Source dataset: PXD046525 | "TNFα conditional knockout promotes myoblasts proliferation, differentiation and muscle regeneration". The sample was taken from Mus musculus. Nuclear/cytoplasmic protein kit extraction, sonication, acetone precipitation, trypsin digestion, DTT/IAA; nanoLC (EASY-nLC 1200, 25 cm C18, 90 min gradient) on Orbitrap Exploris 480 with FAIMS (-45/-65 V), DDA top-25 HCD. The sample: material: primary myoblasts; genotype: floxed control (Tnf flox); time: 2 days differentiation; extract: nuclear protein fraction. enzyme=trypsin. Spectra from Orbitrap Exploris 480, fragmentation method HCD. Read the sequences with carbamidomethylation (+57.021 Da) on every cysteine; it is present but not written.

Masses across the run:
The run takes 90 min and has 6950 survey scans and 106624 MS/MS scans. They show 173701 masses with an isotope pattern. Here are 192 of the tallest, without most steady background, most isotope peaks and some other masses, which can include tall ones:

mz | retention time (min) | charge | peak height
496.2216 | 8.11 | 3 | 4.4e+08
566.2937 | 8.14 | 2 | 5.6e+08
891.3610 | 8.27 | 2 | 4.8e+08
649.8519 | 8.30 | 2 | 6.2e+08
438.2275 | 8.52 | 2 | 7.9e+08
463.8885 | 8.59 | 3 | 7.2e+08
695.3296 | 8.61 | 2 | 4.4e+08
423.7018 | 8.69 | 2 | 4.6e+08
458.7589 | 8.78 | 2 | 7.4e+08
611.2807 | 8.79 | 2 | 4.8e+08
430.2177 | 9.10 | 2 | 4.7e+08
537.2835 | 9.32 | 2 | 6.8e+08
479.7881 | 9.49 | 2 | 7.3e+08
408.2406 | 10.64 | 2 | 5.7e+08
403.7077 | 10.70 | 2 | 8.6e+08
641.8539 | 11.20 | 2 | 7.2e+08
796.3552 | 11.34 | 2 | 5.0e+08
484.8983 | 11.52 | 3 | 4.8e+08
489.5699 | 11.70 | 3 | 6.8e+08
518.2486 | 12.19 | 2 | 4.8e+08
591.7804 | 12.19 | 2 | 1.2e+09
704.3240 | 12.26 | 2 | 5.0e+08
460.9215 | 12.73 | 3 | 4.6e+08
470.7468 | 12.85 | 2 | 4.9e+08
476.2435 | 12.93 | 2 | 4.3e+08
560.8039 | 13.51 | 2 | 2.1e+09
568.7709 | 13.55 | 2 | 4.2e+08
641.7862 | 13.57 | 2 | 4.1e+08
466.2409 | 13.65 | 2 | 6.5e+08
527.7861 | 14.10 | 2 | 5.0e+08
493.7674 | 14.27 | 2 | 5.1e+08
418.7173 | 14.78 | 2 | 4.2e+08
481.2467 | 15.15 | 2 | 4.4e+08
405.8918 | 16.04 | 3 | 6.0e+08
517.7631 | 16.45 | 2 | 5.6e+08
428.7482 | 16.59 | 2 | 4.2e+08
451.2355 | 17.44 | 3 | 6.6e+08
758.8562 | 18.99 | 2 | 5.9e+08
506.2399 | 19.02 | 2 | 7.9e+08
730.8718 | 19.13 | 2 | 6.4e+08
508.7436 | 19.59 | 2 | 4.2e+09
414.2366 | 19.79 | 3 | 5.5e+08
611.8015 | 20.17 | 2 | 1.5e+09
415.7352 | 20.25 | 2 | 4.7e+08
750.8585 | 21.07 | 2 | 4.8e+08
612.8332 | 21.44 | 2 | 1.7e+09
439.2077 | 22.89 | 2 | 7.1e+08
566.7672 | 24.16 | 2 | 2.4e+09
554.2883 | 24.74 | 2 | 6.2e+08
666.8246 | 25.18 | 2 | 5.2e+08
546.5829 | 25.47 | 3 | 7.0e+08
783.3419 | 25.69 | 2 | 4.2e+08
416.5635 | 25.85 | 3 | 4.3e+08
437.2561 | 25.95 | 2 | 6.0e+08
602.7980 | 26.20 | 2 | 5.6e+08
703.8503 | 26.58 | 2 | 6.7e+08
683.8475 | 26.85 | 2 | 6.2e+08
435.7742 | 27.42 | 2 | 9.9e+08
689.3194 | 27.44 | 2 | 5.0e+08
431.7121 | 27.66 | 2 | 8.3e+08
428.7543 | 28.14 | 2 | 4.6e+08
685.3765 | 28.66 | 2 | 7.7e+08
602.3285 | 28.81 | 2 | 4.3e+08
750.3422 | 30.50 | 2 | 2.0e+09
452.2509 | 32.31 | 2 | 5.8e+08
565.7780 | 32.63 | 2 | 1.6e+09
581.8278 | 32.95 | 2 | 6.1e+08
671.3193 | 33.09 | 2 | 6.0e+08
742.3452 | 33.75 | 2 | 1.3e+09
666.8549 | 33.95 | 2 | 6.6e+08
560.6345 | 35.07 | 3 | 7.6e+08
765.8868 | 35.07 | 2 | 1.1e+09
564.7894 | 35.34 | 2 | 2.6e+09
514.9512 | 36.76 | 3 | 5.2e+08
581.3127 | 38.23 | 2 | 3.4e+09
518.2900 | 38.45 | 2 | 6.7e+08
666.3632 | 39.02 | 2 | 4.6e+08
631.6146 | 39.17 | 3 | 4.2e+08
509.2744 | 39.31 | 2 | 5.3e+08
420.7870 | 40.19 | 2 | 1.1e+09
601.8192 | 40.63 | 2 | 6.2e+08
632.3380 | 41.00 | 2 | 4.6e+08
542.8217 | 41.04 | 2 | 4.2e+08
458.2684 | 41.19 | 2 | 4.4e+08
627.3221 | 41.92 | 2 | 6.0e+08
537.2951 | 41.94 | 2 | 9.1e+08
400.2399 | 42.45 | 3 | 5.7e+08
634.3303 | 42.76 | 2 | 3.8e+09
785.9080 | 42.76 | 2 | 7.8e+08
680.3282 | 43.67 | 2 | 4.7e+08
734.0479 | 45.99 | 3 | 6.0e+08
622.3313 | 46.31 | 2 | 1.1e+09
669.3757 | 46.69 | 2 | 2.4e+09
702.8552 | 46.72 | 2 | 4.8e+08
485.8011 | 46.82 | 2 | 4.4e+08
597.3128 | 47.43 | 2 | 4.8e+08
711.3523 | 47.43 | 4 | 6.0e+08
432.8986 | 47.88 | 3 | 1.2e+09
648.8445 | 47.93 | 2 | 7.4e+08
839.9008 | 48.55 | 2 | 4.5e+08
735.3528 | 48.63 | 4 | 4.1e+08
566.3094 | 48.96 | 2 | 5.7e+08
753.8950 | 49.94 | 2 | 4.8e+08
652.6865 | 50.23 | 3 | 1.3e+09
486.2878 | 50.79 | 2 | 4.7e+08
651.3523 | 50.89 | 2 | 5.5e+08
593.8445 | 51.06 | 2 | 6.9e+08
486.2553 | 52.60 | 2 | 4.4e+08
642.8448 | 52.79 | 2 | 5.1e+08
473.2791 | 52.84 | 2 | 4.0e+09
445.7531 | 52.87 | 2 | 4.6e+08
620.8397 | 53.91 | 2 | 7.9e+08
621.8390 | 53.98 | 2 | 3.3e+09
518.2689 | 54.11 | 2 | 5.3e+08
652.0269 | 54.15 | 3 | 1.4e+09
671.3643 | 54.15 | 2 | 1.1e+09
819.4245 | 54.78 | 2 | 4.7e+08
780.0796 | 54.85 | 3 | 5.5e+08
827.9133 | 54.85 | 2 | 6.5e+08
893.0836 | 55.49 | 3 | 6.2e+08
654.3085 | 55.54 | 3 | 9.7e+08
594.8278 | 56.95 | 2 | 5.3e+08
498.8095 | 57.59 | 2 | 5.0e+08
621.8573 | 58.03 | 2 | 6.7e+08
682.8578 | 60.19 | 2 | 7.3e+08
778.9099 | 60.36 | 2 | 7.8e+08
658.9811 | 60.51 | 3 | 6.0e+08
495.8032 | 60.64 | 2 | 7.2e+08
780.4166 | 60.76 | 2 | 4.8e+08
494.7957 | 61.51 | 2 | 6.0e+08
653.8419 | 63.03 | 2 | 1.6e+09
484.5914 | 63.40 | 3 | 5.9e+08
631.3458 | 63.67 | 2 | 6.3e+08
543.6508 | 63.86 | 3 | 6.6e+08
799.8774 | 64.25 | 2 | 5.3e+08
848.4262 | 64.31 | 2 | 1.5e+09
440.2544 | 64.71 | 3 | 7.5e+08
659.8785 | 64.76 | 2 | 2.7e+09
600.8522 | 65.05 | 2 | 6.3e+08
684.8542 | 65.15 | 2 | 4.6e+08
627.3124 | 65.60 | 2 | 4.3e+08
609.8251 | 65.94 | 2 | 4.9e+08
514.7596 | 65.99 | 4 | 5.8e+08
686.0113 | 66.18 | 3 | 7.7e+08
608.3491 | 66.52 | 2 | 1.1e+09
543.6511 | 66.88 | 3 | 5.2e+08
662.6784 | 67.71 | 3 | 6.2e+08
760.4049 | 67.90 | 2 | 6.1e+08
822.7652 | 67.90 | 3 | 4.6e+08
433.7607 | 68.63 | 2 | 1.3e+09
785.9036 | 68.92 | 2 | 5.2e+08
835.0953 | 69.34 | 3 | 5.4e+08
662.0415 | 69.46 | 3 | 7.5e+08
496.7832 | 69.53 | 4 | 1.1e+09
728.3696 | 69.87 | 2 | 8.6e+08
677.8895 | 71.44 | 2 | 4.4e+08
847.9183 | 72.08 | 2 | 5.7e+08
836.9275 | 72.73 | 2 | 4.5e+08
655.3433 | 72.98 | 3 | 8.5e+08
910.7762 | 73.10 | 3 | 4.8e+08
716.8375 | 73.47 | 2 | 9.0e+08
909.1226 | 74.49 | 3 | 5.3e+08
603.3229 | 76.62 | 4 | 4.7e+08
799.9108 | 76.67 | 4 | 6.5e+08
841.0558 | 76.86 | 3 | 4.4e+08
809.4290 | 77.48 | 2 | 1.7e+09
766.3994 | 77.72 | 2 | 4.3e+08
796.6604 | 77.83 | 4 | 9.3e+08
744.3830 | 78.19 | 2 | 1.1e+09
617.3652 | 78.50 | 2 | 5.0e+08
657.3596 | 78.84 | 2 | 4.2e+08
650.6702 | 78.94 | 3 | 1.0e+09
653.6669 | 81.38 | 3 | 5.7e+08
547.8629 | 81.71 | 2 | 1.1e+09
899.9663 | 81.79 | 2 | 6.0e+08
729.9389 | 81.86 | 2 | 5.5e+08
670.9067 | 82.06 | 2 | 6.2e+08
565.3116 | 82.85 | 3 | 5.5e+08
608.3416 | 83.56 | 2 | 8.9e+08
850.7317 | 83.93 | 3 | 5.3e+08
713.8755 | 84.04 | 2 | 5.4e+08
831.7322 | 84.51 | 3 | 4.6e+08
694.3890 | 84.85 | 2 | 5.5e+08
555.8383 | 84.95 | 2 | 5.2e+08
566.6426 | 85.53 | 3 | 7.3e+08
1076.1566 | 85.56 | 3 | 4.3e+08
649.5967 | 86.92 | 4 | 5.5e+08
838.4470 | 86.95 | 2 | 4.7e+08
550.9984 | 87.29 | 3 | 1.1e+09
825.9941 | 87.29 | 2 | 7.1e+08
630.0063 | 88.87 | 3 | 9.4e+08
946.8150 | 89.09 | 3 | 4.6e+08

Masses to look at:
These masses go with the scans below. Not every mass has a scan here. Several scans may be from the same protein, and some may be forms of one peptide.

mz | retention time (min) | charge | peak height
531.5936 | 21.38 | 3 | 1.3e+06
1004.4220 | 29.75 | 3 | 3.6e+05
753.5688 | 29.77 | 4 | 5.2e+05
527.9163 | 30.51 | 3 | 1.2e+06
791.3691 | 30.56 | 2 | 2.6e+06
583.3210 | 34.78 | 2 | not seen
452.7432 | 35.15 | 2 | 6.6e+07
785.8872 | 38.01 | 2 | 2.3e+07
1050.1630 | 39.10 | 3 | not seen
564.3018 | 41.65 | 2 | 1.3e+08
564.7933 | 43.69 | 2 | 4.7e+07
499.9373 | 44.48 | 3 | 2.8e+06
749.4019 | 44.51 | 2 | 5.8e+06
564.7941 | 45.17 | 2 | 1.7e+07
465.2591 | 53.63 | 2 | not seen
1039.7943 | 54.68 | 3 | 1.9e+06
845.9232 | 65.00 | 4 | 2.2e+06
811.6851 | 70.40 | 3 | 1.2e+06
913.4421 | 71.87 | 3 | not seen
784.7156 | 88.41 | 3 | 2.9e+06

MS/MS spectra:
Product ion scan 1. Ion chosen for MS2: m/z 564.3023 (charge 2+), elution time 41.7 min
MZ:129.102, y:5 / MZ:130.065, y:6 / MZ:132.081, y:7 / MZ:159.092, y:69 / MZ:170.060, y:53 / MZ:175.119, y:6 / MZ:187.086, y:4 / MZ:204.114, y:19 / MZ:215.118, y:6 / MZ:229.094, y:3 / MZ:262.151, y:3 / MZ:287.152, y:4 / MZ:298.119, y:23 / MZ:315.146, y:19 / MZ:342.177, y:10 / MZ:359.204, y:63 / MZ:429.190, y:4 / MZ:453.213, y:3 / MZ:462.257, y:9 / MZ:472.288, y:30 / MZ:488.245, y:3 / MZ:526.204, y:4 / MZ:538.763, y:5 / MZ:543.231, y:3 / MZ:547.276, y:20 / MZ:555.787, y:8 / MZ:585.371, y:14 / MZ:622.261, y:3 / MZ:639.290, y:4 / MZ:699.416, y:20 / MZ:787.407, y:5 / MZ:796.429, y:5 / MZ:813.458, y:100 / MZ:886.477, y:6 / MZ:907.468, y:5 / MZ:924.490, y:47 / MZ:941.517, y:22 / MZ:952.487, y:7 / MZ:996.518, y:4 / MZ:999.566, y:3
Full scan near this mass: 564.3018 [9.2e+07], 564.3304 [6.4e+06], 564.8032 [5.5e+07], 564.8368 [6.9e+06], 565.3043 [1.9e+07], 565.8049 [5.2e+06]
Proposed peptide: WQNNLLPSR, 99%
Source protein: Small ribosomal subunit protein uS8 (Rps15a, P62245)
Annotation:
175.12	y_1
262.15	y_2
359.20	y_3
472.29	y_4
585.37	y_5
699.42	y_6
813.46	y_7
941.52	y_8
315.15	b_2
429.19	b_3
543.23	b_4
342.18	y_3-17
796.43	y_7-17
924.49	y_8-17
462.26	y_8-18(2+)
298.12	b_2-17
526.20	b_4-17
639.29	b_5-17
287.15	a_2
555.79	p-17(2+)
229.09	internal NN
159.09	immonium W
Another precursor seems to contribute: KLVWIPSER (2+, m/z 564.33): y_4 488.25, y_6 787.41, y_7 886.48, y_8 999.57

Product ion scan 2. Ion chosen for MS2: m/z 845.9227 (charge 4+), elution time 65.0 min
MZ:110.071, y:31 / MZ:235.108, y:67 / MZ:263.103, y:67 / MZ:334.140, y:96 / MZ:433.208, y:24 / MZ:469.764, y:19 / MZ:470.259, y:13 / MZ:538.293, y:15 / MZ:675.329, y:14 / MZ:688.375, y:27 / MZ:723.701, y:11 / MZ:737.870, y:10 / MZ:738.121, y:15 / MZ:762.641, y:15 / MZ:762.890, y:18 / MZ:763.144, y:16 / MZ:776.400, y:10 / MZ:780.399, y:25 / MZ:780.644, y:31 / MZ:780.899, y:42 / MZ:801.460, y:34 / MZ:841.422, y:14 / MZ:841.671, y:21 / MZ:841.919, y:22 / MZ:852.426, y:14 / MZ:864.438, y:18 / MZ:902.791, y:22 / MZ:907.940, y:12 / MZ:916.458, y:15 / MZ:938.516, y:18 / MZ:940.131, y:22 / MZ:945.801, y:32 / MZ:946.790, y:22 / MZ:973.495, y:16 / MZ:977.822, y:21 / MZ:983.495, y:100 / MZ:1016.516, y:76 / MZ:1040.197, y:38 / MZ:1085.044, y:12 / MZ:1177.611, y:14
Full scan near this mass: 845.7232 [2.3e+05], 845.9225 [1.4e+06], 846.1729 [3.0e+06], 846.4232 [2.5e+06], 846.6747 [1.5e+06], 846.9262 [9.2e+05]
Proposed peptide: DFAVLEDHTLAHSLQEQEIEHHLASNIQR, 99%
Source protein: Coiled-coil domain-containing protein 50 (Ccdc50, Q810U5)
Annotation:
688.38	y_6
801.46	y_7
938.52	y_8
469.76	y_8(2+)
538.29	y_9(2+)
852.43	y_14(2+)
916.46	y_15(2+)
1016.52	y_17(2+)
1085.04	y_18(2+)
723.70	y_18(3+)
864.44	y_22(3+)
902.79	y_23(3+)
945.80	y_24(3+)
983.50	y_25(3+)
762.64	y_26(4+)
1040.20	y_27(3+)
780.40	y_27(4+)
263.10	b_2
334.14	b_3
433.21	b_4
675.33	b_6
907.94	y_15-17(2+)
235.11	a_2
841.42	p-18(4+)
841.67	p-17(4+)
110.07	immonium H
762.89	y_26(4+) M+1
763.14	y_26(4+) M+2
780.64	y_27(4+) M+1
780.90	y_27(4+) M+2
841.92	p-17(4+) M+1

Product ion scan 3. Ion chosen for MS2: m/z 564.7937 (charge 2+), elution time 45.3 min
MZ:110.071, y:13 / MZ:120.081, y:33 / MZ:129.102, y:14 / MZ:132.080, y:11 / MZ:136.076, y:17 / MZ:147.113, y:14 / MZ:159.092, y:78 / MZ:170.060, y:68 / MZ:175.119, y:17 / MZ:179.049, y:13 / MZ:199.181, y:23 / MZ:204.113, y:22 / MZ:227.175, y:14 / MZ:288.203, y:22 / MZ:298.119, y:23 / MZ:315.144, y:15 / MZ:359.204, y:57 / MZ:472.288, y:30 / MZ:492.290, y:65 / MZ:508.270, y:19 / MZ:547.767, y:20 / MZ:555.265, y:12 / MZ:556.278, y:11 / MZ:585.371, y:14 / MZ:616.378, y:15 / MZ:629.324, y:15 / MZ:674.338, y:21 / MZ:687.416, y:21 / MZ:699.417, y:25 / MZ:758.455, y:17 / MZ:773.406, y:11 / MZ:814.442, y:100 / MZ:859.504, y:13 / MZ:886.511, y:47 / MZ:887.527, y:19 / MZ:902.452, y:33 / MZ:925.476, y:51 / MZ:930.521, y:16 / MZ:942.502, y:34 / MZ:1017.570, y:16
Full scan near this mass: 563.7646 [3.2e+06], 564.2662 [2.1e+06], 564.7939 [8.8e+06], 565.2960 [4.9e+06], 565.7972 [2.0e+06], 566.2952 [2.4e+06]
Relative to scan 1, this peptide measures about 0.98 Da heavier. The peaks in common include scan 1's b_2, y_1, y_3, y_4, y_5 and y_6. Moved by the same mass: scan 1's y_7 to 814.44, y_8 to 942.50.
Proposed peptide: WQN(+0.98)NLLPSR, 95%
Source protein: Small ribosomal subunit protein uS8 (Rps15a, P62245)
Annotation:
175.12	y_1
359.20	y_3
472.29	y_4
585.37	y_5
699.42	y_6
814.44	y_7
942.50	y_8
315.14	b_2
925.48	y_8-17
298.12	b_2-17
556.28	p-17(2+)
199.18	internal LL-28
227.18	internal LL
159.09	immonium W

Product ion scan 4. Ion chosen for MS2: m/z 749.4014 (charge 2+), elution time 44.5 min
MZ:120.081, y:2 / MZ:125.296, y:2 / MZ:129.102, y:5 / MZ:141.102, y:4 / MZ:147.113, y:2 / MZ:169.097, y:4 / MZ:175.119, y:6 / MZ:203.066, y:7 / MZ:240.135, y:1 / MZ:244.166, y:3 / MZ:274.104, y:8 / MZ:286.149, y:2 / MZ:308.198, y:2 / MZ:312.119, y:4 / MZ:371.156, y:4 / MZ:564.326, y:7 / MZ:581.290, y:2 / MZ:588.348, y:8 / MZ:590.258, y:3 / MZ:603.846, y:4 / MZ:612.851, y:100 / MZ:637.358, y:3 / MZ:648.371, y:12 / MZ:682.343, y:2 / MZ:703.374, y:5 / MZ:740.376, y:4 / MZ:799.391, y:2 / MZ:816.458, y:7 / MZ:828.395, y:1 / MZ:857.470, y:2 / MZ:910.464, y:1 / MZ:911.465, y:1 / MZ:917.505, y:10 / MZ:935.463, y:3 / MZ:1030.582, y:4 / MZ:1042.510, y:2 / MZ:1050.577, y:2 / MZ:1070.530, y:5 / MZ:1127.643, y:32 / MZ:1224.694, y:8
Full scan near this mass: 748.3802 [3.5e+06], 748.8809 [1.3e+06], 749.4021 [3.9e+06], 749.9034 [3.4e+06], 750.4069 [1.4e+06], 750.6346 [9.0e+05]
Proposed peptide: SDAPPLTLDGIKDR, 99%
Source protein: Acyl carrier protein, mitochondrial (Ndufab1, Q9CR21)
Annotation:
175.12	y_1
588.35	y_5
703.37	y_6
816.46	y_7
917.51	y_8
1030.58	y_9
1127.64	y_10
564.33	y_10(2+)
1224.69	y_11
612.85	y_11(2+)
648.37	y_12(2+)
203.07	b_2
274.10	b_3
371.16	b_4
581.29	b_6
682.34	b_7
603.85	y_11-18(2+)
141.10	internal AP-28
169.10	internal AP
308.20	internal PPL
637.36	internal PPLTLD

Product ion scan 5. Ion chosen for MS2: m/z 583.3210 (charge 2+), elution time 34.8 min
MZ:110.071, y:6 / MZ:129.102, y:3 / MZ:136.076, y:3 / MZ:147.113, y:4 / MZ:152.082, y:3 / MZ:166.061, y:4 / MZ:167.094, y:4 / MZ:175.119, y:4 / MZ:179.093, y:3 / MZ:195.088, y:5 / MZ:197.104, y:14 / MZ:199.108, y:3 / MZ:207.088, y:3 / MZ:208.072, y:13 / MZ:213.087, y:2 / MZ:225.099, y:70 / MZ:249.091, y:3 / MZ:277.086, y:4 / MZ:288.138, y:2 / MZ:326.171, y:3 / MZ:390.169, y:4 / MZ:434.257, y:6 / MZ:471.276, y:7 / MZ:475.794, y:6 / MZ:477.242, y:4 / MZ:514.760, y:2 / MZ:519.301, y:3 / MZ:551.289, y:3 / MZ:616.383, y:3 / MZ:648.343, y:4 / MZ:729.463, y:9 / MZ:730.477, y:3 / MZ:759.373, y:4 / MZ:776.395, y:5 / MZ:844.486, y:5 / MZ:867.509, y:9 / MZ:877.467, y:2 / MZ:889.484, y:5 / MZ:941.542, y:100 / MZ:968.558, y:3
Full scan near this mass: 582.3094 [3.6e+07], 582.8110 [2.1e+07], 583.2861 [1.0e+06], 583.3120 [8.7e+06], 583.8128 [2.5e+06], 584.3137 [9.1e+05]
Proposed peptide: SHPDLLQLSR, 99%
Source protein: Inverted formin-2 (Inf2, Q0GNC1)
Annotation:
175.12	y_1
616.38	y_5
729.46	y_6
844.49	y_7
941.54	y_8
471.28	y_8(2+)
225.10	b_2
207.09	b_2-18
197.10	a_2
213.09	internal PD
326.17	internal PDL
110.07	immonium H
Another precursor seems to contribute: M(+15.99)ELQEMQLK (2+, m/z 583.28): y_1 147.11, b_2 277.09, b_3 390.17, y_4 519.30, y_5 648.34, y_6 776.40, y_7 889.48

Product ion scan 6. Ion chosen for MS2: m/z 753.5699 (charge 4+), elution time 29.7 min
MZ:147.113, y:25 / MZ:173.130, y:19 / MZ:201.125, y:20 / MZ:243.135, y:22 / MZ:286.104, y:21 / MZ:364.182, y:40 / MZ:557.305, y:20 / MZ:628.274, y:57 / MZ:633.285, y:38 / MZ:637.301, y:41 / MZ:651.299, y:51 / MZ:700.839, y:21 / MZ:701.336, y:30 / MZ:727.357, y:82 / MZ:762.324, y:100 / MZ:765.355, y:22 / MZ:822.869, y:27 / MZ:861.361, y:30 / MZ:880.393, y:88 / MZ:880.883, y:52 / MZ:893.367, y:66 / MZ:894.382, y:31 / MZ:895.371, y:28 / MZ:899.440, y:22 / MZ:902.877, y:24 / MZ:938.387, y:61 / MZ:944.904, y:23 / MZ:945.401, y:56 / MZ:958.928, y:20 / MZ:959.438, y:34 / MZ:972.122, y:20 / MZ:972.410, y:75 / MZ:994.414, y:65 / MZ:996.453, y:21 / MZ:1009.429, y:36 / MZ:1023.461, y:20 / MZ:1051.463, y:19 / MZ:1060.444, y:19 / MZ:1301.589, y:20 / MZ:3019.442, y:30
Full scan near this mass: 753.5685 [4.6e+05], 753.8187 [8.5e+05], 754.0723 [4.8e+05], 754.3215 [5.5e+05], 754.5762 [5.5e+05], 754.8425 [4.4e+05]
Proposed peptide: WTHDKYQGDGIVEDDEETMENNEEK, 99%
Source protein: Bcl-2-associated transcription factor 1 (Bclaf1, Q8K019)
Annotation:
147.11	y_1
633.29	y_5
762.32	y_6
893.37	y_7
994.41	y_8
959.44	b_7
1301.59	b_11
651.30	b_11(2+)
700.84	b_12(2+)
765.36	b_13(2+)
822.87	b_14(2+)
944.90	b_16(2+)
1009.43	b_17(2+)
701.34	b_12(2+) M+1

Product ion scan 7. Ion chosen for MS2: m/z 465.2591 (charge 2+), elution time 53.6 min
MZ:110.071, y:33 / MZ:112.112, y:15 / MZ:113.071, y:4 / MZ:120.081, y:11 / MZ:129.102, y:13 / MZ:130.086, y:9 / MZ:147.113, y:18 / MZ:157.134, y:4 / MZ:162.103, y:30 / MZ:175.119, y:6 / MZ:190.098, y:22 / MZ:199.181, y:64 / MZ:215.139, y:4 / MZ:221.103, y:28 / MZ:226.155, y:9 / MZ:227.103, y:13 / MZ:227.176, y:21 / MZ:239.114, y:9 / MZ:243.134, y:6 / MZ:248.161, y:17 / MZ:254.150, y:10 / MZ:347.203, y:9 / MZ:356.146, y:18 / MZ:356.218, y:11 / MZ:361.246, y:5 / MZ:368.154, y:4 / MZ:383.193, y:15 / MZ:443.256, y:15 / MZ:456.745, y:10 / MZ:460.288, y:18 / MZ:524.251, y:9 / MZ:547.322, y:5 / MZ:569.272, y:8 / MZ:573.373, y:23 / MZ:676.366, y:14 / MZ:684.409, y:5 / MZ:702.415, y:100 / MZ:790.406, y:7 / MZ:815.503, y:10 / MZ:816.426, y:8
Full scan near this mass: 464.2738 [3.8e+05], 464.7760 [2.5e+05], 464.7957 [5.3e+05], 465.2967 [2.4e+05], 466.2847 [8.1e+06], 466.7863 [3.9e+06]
Proposed peptide: (+26.02)-INEWLTK, 90%
Source protein: Caldesmon 1 (Cald1, E9QA16)
Annotation:
147.11	y_1
248.16	y_2
361.25	y_3
547.32	y_4
676.37	y_5
790.41	y_6
254.15	b_2
383.19	b_3
569.27	b_4
129.10	y_1-18
130.09	y_1-17
112.11	a_1
226.16	a_2
456.75	p-17(2+)

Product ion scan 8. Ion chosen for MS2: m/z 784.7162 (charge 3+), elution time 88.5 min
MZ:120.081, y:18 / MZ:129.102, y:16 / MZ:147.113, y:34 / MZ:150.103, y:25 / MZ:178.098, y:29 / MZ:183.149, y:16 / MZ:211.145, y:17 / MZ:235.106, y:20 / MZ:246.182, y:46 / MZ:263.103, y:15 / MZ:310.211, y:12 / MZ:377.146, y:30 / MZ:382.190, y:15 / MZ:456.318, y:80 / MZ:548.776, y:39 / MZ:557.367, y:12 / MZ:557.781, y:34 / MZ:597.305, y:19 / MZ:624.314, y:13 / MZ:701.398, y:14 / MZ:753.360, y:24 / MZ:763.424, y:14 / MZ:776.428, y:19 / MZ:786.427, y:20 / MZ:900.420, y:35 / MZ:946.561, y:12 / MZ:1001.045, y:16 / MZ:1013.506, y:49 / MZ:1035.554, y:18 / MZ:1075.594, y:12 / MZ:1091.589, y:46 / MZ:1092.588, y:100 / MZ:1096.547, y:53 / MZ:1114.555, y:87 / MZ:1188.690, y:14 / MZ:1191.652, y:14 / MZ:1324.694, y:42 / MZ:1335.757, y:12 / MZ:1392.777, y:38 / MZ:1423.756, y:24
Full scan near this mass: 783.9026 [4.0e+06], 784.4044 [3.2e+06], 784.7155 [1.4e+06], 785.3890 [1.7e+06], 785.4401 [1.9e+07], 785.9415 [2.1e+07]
Proposed peptide: VECMMLCEGTAIVLDMVRPK, 60%
Source protein: Inverted formin-2 (Inf2, Q0GNC1), if the peptide is right
Annotation:
147.11	y_1
129.10	y_1-18

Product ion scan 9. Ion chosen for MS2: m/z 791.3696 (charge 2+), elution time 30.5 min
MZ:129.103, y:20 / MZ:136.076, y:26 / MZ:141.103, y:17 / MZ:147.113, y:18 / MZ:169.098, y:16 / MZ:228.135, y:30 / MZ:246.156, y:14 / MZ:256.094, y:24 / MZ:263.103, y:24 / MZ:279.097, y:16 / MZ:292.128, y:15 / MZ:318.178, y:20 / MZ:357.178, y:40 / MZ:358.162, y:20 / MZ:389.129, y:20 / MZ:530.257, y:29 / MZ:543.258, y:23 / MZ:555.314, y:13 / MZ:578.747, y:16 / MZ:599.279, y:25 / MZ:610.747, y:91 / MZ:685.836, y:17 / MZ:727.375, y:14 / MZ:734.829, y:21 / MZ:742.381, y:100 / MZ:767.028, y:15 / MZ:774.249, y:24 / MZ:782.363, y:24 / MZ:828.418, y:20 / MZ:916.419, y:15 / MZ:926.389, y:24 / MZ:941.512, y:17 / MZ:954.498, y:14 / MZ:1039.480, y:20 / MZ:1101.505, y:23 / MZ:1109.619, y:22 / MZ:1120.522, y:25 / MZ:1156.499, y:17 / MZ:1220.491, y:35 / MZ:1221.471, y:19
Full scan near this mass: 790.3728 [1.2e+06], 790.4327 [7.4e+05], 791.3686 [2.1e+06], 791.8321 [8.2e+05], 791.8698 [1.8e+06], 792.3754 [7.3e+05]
Proposed peptide: INEWLTKS(+79.97)PDGNK, 99%
Source protein: Caldesmon 1 (Cald1, E9QA16)
Annotation:
147.11	y_1
318.18	y_3
530.26	y_5
926.39	y_8
1039.48	y_9
734.83	y_12(2+)
228.14	b_2
357.18	b_3
543.26	b_4
129.10	y_1-18
599.28	y_6-98
727.38	y_7-98
828.42	y_8-98
941.51	y_9-98
685.84	y_12-98(2+)
954.50	b_8-98
742.38	p-98(2+)
782.36	p-18(2+)

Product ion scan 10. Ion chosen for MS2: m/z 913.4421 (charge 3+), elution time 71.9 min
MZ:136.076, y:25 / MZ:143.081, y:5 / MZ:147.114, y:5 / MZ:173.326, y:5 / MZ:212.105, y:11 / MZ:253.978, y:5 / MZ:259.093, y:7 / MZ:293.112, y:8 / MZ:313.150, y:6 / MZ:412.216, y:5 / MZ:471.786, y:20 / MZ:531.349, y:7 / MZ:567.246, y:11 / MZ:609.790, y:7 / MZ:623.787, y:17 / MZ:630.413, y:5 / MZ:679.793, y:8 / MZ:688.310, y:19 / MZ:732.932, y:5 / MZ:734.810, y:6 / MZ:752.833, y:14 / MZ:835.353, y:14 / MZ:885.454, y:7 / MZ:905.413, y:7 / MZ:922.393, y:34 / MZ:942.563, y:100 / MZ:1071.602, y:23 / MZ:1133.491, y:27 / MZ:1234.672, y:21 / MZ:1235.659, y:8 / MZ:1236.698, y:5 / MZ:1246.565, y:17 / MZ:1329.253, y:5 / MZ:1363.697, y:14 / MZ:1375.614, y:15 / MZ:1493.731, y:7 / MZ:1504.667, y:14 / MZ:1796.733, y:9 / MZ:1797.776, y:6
Proposed peptide: AAYDREESPNLEEYEPNTVASLLK, 99%
Source protein: RalA-binding protein 1 (Ralbp1, Q62172)
Annotation:
147.11	y_1
531.35	y_5
630.41	y_6
942.56	y_9
471.79	y_9(2+)
1071.60	y_10
1234.67	y_11
1363.70	y_12
143.08	b_2
835.35	b_7
922.39	b_8
1133.49	b_10
567.25	b_10(2+)
1246.57	b_11
623.79	b_11(2+)
1375.61	b_12
688.31	b_12(2+)
1504.67	b_13
752.83	b_13(2+)
1796.73	b_15
679.79	b_12-17(2+)
212.11	internal PN
259.09	internal EE
293.11	internal EY
313.15	internal PNT
412.22	internal SPNL
136.08	immonium Y

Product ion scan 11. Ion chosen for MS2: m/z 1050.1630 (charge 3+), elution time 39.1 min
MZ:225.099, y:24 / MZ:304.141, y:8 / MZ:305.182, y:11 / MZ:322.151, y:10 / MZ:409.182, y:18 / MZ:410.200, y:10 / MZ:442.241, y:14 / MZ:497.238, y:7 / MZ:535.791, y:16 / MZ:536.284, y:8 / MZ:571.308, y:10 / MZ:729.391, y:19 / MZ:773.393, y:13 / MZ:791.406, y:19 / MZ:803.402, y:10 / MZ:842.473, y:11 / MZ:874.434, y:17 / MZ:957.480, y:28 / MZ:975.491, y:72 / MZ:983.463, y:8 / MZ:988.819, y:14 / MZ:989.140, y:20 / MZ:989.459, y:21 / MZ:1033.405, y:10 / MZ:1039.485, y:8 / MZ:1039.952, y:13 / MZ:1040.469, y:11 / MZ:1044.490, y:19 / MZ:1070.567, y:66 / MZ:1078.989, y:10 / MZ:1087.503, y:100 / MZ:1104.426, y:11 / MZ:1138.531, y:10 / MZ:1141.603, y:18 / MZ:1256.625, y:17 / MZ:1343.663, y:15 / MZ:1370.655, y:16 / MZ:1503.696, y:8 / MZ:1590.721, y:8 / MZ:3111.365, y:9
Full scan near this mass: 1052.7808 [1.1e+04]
Proposed peptide: SPHSPSPIATPPSQSSSCSDAPMLSTVHSAK, 99%
Source protein: Bcl-2-associated transcription factor 1 (Bclaf1, Q8K019)
Annotation:
305.18	y_3
442.24	y_4
729.39	y_7
842.47	y_8
1070.57	y_10
535.79	y_10(2+)
1141.60	y_11
571.31	y_11(2+)
1343.66	y_13
1503.70	y_14
1590.72	y_15
1087.50	y_21(2+)
1370.66	y_27(2+)
322.15	b_3
409.18	b_4
803.40	b_8
874.43	b_9
975.49	b_10
1256.63	b_13
1039.95	b_21(2+)
1078.99	y_21-17(2+)
304.14	b_3-18
957.48	b_10-18
1044.49	p-17(3+)
225.10	internal HS
497.24	internal PPSQS

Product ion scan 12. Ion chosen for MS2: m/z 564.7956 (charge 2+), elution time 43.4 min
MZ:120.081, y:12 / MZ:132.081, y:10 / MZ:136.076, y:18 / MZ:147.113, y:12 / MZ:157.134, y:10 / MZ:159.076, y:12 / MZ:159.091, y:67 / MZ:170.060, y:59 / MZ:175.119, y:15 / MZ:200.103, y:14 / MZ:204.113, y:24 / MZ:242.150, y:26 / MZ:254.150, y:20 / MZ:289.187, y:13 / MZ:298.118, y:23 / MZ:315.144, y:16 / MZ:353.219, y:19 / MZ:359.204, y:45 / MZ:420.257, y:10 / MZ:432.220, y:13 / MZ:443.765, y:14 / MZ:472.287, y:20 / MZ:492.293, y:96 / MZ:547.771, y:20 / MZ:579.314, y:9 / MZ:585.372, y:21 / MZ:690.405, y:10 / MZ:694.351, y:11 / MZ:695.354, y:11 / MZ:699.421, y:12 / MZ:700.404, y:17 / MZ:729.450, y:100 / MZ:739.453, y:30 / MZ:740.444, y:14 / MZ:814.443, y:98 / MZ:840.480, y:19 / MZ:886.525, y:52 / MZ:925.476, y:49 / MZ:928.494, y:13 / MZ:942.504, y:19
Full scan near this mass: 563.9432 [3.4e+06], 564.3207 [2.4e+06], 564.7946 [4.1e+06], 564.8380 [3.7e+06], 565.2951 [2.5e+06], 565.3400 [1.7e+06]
Same precursor as scan 3, but 2 min earlier. A modification may sit on another residue here, which would move the fragments between the two sites. Shared peaks include that scan's b_2, y_1, y_3, y_4, y_5, y_7 and y_8.
Proposed peptide: WQNN(+0.98)LLPSR, 50% / WQN(+0.98)NLLPSR, 45%
Source protein: Small ribosomal subunit protein uS8 (Rps15a, P62245)
Annotation for the first candidate:
175.12	y_1
359.20	y_3
472.29	y_4
585.37	y_5
700.40	y_6
814.44	y_7
942.50	y_8
315.14	b_2
925.48	y_8-17
298.12	b_2-17
159.09	immonium W

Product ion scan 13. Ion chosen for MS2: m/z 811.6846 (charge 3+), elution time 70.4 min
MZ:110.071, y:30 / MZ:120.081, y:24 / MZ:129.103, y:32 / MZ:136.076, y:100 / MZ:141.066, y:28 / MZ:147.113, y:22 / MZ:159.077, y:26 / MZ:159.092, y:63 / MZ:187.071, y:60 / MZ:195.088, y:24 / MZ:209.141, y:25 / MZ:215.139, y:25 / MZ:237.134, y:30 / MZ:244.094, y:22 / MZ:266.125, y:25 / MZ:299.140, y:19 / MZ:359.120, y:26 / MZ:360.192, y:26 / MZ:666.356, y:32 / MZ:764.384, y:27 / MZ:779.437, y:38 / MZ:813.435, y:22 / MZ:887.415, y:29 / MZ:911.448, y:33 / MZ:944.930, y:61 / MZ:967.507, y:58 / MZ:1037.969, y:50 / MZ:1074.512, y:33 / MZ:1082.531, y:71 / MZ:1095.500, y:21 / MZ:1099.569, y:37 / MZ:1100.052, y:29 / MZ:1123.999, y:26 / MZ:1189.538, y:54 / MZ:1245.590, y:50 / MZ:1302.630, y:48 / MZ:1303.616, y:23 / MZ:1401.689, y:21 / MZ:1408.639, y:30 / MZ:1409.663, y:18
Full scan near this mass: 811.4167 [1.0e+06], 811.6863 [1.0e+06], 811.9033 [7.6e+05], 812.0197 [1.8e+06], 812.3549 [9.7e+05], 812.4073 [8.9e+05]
Proposed peptide: ADGDWDDQEVLDYFSDKESAK, 99%
Source protein: Bcl-2-associated transcription factor 1 (Bclaf1, Q8K019)
Annotation:
147.11	y_1
764.38	y_7
911.45	y_8
1074.51	y_9
1189.54	y_10
1302.63	y_11
1401.69	y_12
887.42	y_15(2+)
944.93	y_16(2+)
1037.97	y_17(2+)
1124.00	y_19(2+)
187.07	b_2
244.09	b_3
359.12	b_4
129.10	y_1-18
159.08	a_2
120.08	immonium F
136.08	immonium Y
159.09	immonium W
Another precursor seems to contribute: LTYYDGMIQLSYR (2+, m/z 811.90): b_2 215.14, y_5 666.36, y_8 967.51, y_9 1082.53, y_10 1245.59

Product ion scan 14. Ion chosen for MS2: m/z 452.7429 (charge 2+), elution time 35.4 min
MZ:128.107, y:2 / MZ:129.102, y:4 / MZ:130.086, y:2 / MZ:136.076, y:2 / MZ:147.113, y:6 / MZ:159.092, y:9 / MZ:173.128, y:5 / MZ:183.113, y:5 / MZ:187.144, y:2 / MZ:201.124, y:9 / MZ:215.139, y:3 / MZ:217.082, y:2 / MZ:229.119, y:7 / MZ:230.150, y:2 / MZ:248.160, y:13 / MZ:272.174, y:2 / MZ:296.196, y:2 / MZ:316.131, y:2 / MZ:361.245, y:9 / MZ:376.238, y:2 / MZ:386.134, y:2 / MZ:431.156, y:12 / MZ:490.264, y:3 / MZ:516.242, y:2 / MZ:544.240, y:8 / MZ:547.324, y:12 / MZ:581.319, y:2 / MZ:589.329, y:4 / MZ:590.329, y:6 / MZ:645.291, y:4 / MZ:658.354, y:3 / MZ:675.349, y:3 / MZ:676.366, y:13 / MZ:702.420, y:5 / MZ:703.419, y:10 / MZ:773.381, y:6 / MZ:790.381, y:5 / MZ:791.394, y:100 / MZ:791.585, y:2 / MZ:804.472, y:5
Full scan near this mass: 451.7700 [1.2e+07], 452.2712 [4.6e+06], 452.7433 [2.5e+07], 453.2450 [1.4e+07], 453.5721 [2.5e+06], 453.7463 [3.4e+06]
Compared with scan 7, the neutral mass is about 25.03 Da lighter. Shared peaks include scan 7's y_1, y_2, y_3, y_4 and y_5. Moved by the same mass: that scan's b_2 to 229.12, b_4 to 544.24.
Proposed peptide: IN(+0.98)EWLTK, 99%
Source protein: Caldesmon 1 (Cald1, E9QA16)
Annotation:
147.11	y_1
248.16	y_2
361.25	y_3
547.32	y_4
676.37	y_5
791.39	y_6
229.12	b_2
544.24	b_4
129.10	y_1-18
130.09	y_1-17
230.15	y_2-18
658.35	y_5-18
773.38	y_6-18
201.12	a_2
516.24	a_4
187.14	internal LT-28
215.14	internal LT
316.13	internal EW
431.16	internal N(+0.98)EW
159.09	immonium W

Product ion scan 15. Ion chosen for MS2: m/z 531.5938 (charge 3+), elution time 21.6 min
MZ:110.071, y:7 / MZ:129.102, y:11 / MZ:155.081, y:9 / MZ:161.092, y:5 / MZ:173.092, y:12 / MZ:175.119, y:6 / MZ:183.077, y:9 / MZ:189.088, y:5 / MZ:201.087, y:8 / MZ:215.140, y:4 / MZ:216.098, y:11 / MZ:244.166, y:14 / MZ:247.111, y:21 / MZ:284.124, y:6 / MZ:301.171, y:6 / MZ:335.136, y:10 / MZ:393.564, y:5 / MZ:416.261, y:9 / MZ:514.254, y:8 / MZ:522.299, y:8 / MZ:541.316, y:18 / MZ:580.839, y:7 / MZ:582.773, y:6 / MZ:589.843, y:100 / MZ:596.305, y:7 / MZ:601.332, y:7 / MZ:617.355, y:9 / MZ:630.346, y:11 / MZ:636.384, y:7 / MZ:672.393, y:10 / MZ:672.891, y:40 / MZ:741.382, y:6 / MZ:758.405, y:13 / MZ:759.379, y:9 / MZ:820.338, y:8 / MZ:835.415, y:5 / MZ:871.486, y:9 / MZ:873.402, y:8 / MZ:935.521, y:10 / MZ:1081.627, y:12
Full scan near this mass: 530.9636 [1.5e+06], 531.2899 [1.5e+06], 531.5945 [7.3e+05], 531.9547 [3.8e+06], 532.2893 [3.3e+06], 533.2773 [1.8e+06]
Proposed peptide: DSLLHSSDHPLSER, 60%
Source protein: S phase cyclin A-associated protein in the ER (Scaper, F8VQ70), if the peptide is right
Annotation:
175.12	y_1
601.33	y_5
301.17	y_5(2+)
582.77	y_10(2+)
835.42	y_7-18
110.07	immonium H
Another precursor seems to contribute: EATNPPIIQEEKPK (3+, m/z 531.96): b_2 201.09, y_2 244.17, y_5 630.35, y_6 758.41, y_7 871.49, y_9 1081.63

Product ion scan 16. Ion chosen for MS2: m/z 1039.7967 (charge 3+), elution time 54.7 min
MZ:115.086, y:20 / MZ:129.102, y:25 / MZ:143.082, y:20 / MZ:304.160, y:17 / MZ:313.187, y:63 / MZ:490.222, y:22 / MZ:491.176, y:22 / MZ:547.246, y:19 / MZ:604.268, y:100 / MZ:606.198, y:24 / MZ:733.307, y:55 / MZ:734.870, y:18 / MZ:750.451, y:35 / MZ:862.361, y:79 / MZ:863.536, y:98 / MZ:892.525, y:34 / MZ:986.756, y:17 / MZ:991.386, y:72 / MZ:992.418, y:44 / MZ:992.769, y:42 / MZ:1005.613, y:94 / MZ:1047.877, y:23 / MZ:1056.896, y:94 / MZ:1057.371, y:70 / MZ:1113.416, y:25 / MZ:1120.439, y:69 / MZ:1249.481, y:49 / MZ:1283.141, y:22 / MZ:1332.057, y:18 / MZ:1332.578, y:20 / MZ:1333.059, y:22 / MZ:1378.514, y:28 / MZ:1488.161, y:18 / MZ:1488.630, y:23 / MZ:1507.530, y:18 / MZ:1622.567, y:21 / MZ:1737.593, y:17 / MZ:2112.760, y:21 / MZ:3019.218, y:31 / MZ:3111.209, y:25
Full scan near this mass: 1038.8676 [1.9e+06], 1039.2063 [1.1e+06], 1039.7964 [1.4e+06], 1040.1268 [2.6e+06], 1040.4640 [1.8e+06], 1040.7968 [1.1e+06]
Proposed peptide: AAPSKPGLGLLPDYDDEEEEEEEGGGEER, 99%
Source protein: Zinc finger protein 830 (Znf830, Q8R1N0)
Annotation:
304.16	y_2
490.22	y_4
547.25	y_5
604.27	y_6
733.31	y_7
862.36	y_8
991.39	y_9
1120.44	y_10
1249.48	y_11
1378.51	y_12
1622.57	y_14
1737.59	y_15
2112.76	y_18
1056.90	y_18(2+)
1113.42	y_19(2+)
1332.06	y_24(2+)
1488.16	y_27(2+)
143.08	b_2
892.53	b_10
1005.61	b_11
1047.88	y_18-18(2+)
115.09	a_2
313.19	internal PSK
491.18	internal PDYD

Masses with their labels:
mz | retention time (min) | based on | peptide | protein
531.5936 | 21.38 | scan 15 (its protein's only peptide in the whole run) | DSLLHSSDHPLSER (uncertain) | Scaper, if the peptide is right (rests on one peptide)
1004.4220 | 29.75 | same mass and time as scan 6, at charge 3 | WTHDKYQGDGIVEDDEETMENNEEK | Bclaf1
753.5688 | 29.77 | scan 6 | WTHDKYQGDGIVEDDEETMENNEEK | Bclaf1
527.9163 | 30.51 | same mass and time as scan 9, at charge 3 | INEWLTKS(+79.97)PDGNK | Cald1
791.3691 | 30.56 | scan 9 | INEWLTKS(+79.97)PDGNK | Cald1
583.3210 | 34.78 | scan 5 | SHPDLLQLSR | Inf2
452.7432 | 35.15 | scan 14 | IN(+0.98)EWLTK | Cald1
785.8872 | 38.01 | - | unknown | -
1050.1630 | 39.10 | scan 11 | SPHSPSPIATPPSQSSSCSDAPMLSTVHSAK | Bclaf1
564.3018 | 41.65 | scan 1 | WQNNLLPSR | Rps15a
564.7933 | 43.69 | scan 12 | WQNN(+0.98)LLPSR (site uncertain) | Rps15a
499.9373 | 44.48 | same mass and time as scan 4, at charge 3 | SDAPPLTLDGIKDR | Ndufab1
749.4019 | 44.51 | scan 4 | SDAPPLTLDGIKDR | Ndufab1
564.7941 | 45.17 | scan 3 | WQN(+0.98)NLLPSR | Rps15a
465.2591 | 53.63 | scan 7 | (+26.02)-INEWLTK | Cald1
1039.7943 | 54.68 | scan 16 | AAPSKPGLGLLPDYDDEEEEEEEGGGEER | Znf830
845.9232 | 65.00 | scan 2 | DFAVLEDHTLAHSLQEQEIEHHLASNIQR | Ccdc50
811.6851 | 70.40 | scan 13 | ADGDWDDQEVLDYFSDKESAK | Bclaf1
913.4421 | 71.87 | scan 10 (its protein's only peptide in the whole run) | AAYDREESPNLEEYEPNTVASLLK | Ralbp1 (rests on one peptide)
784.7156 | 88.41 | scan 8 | VECMMLCEGTAIVLDMVRPK (uncertain) | Inf2, if the peptide is right

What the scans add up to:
- Scans 6, 11 and 13: 3 peptides of Bcl-2-associated transcription factor 1 (Bclaf1, Q8K019). These scans cover residues 224-254, 369-389 and 886-910 of its 919 residues.
- Scans 7, 9 and 14: 2 peptides of Caldesmon 1 (Cald1, E9QA16). These scans cover residues 489-501 of its 536 residues.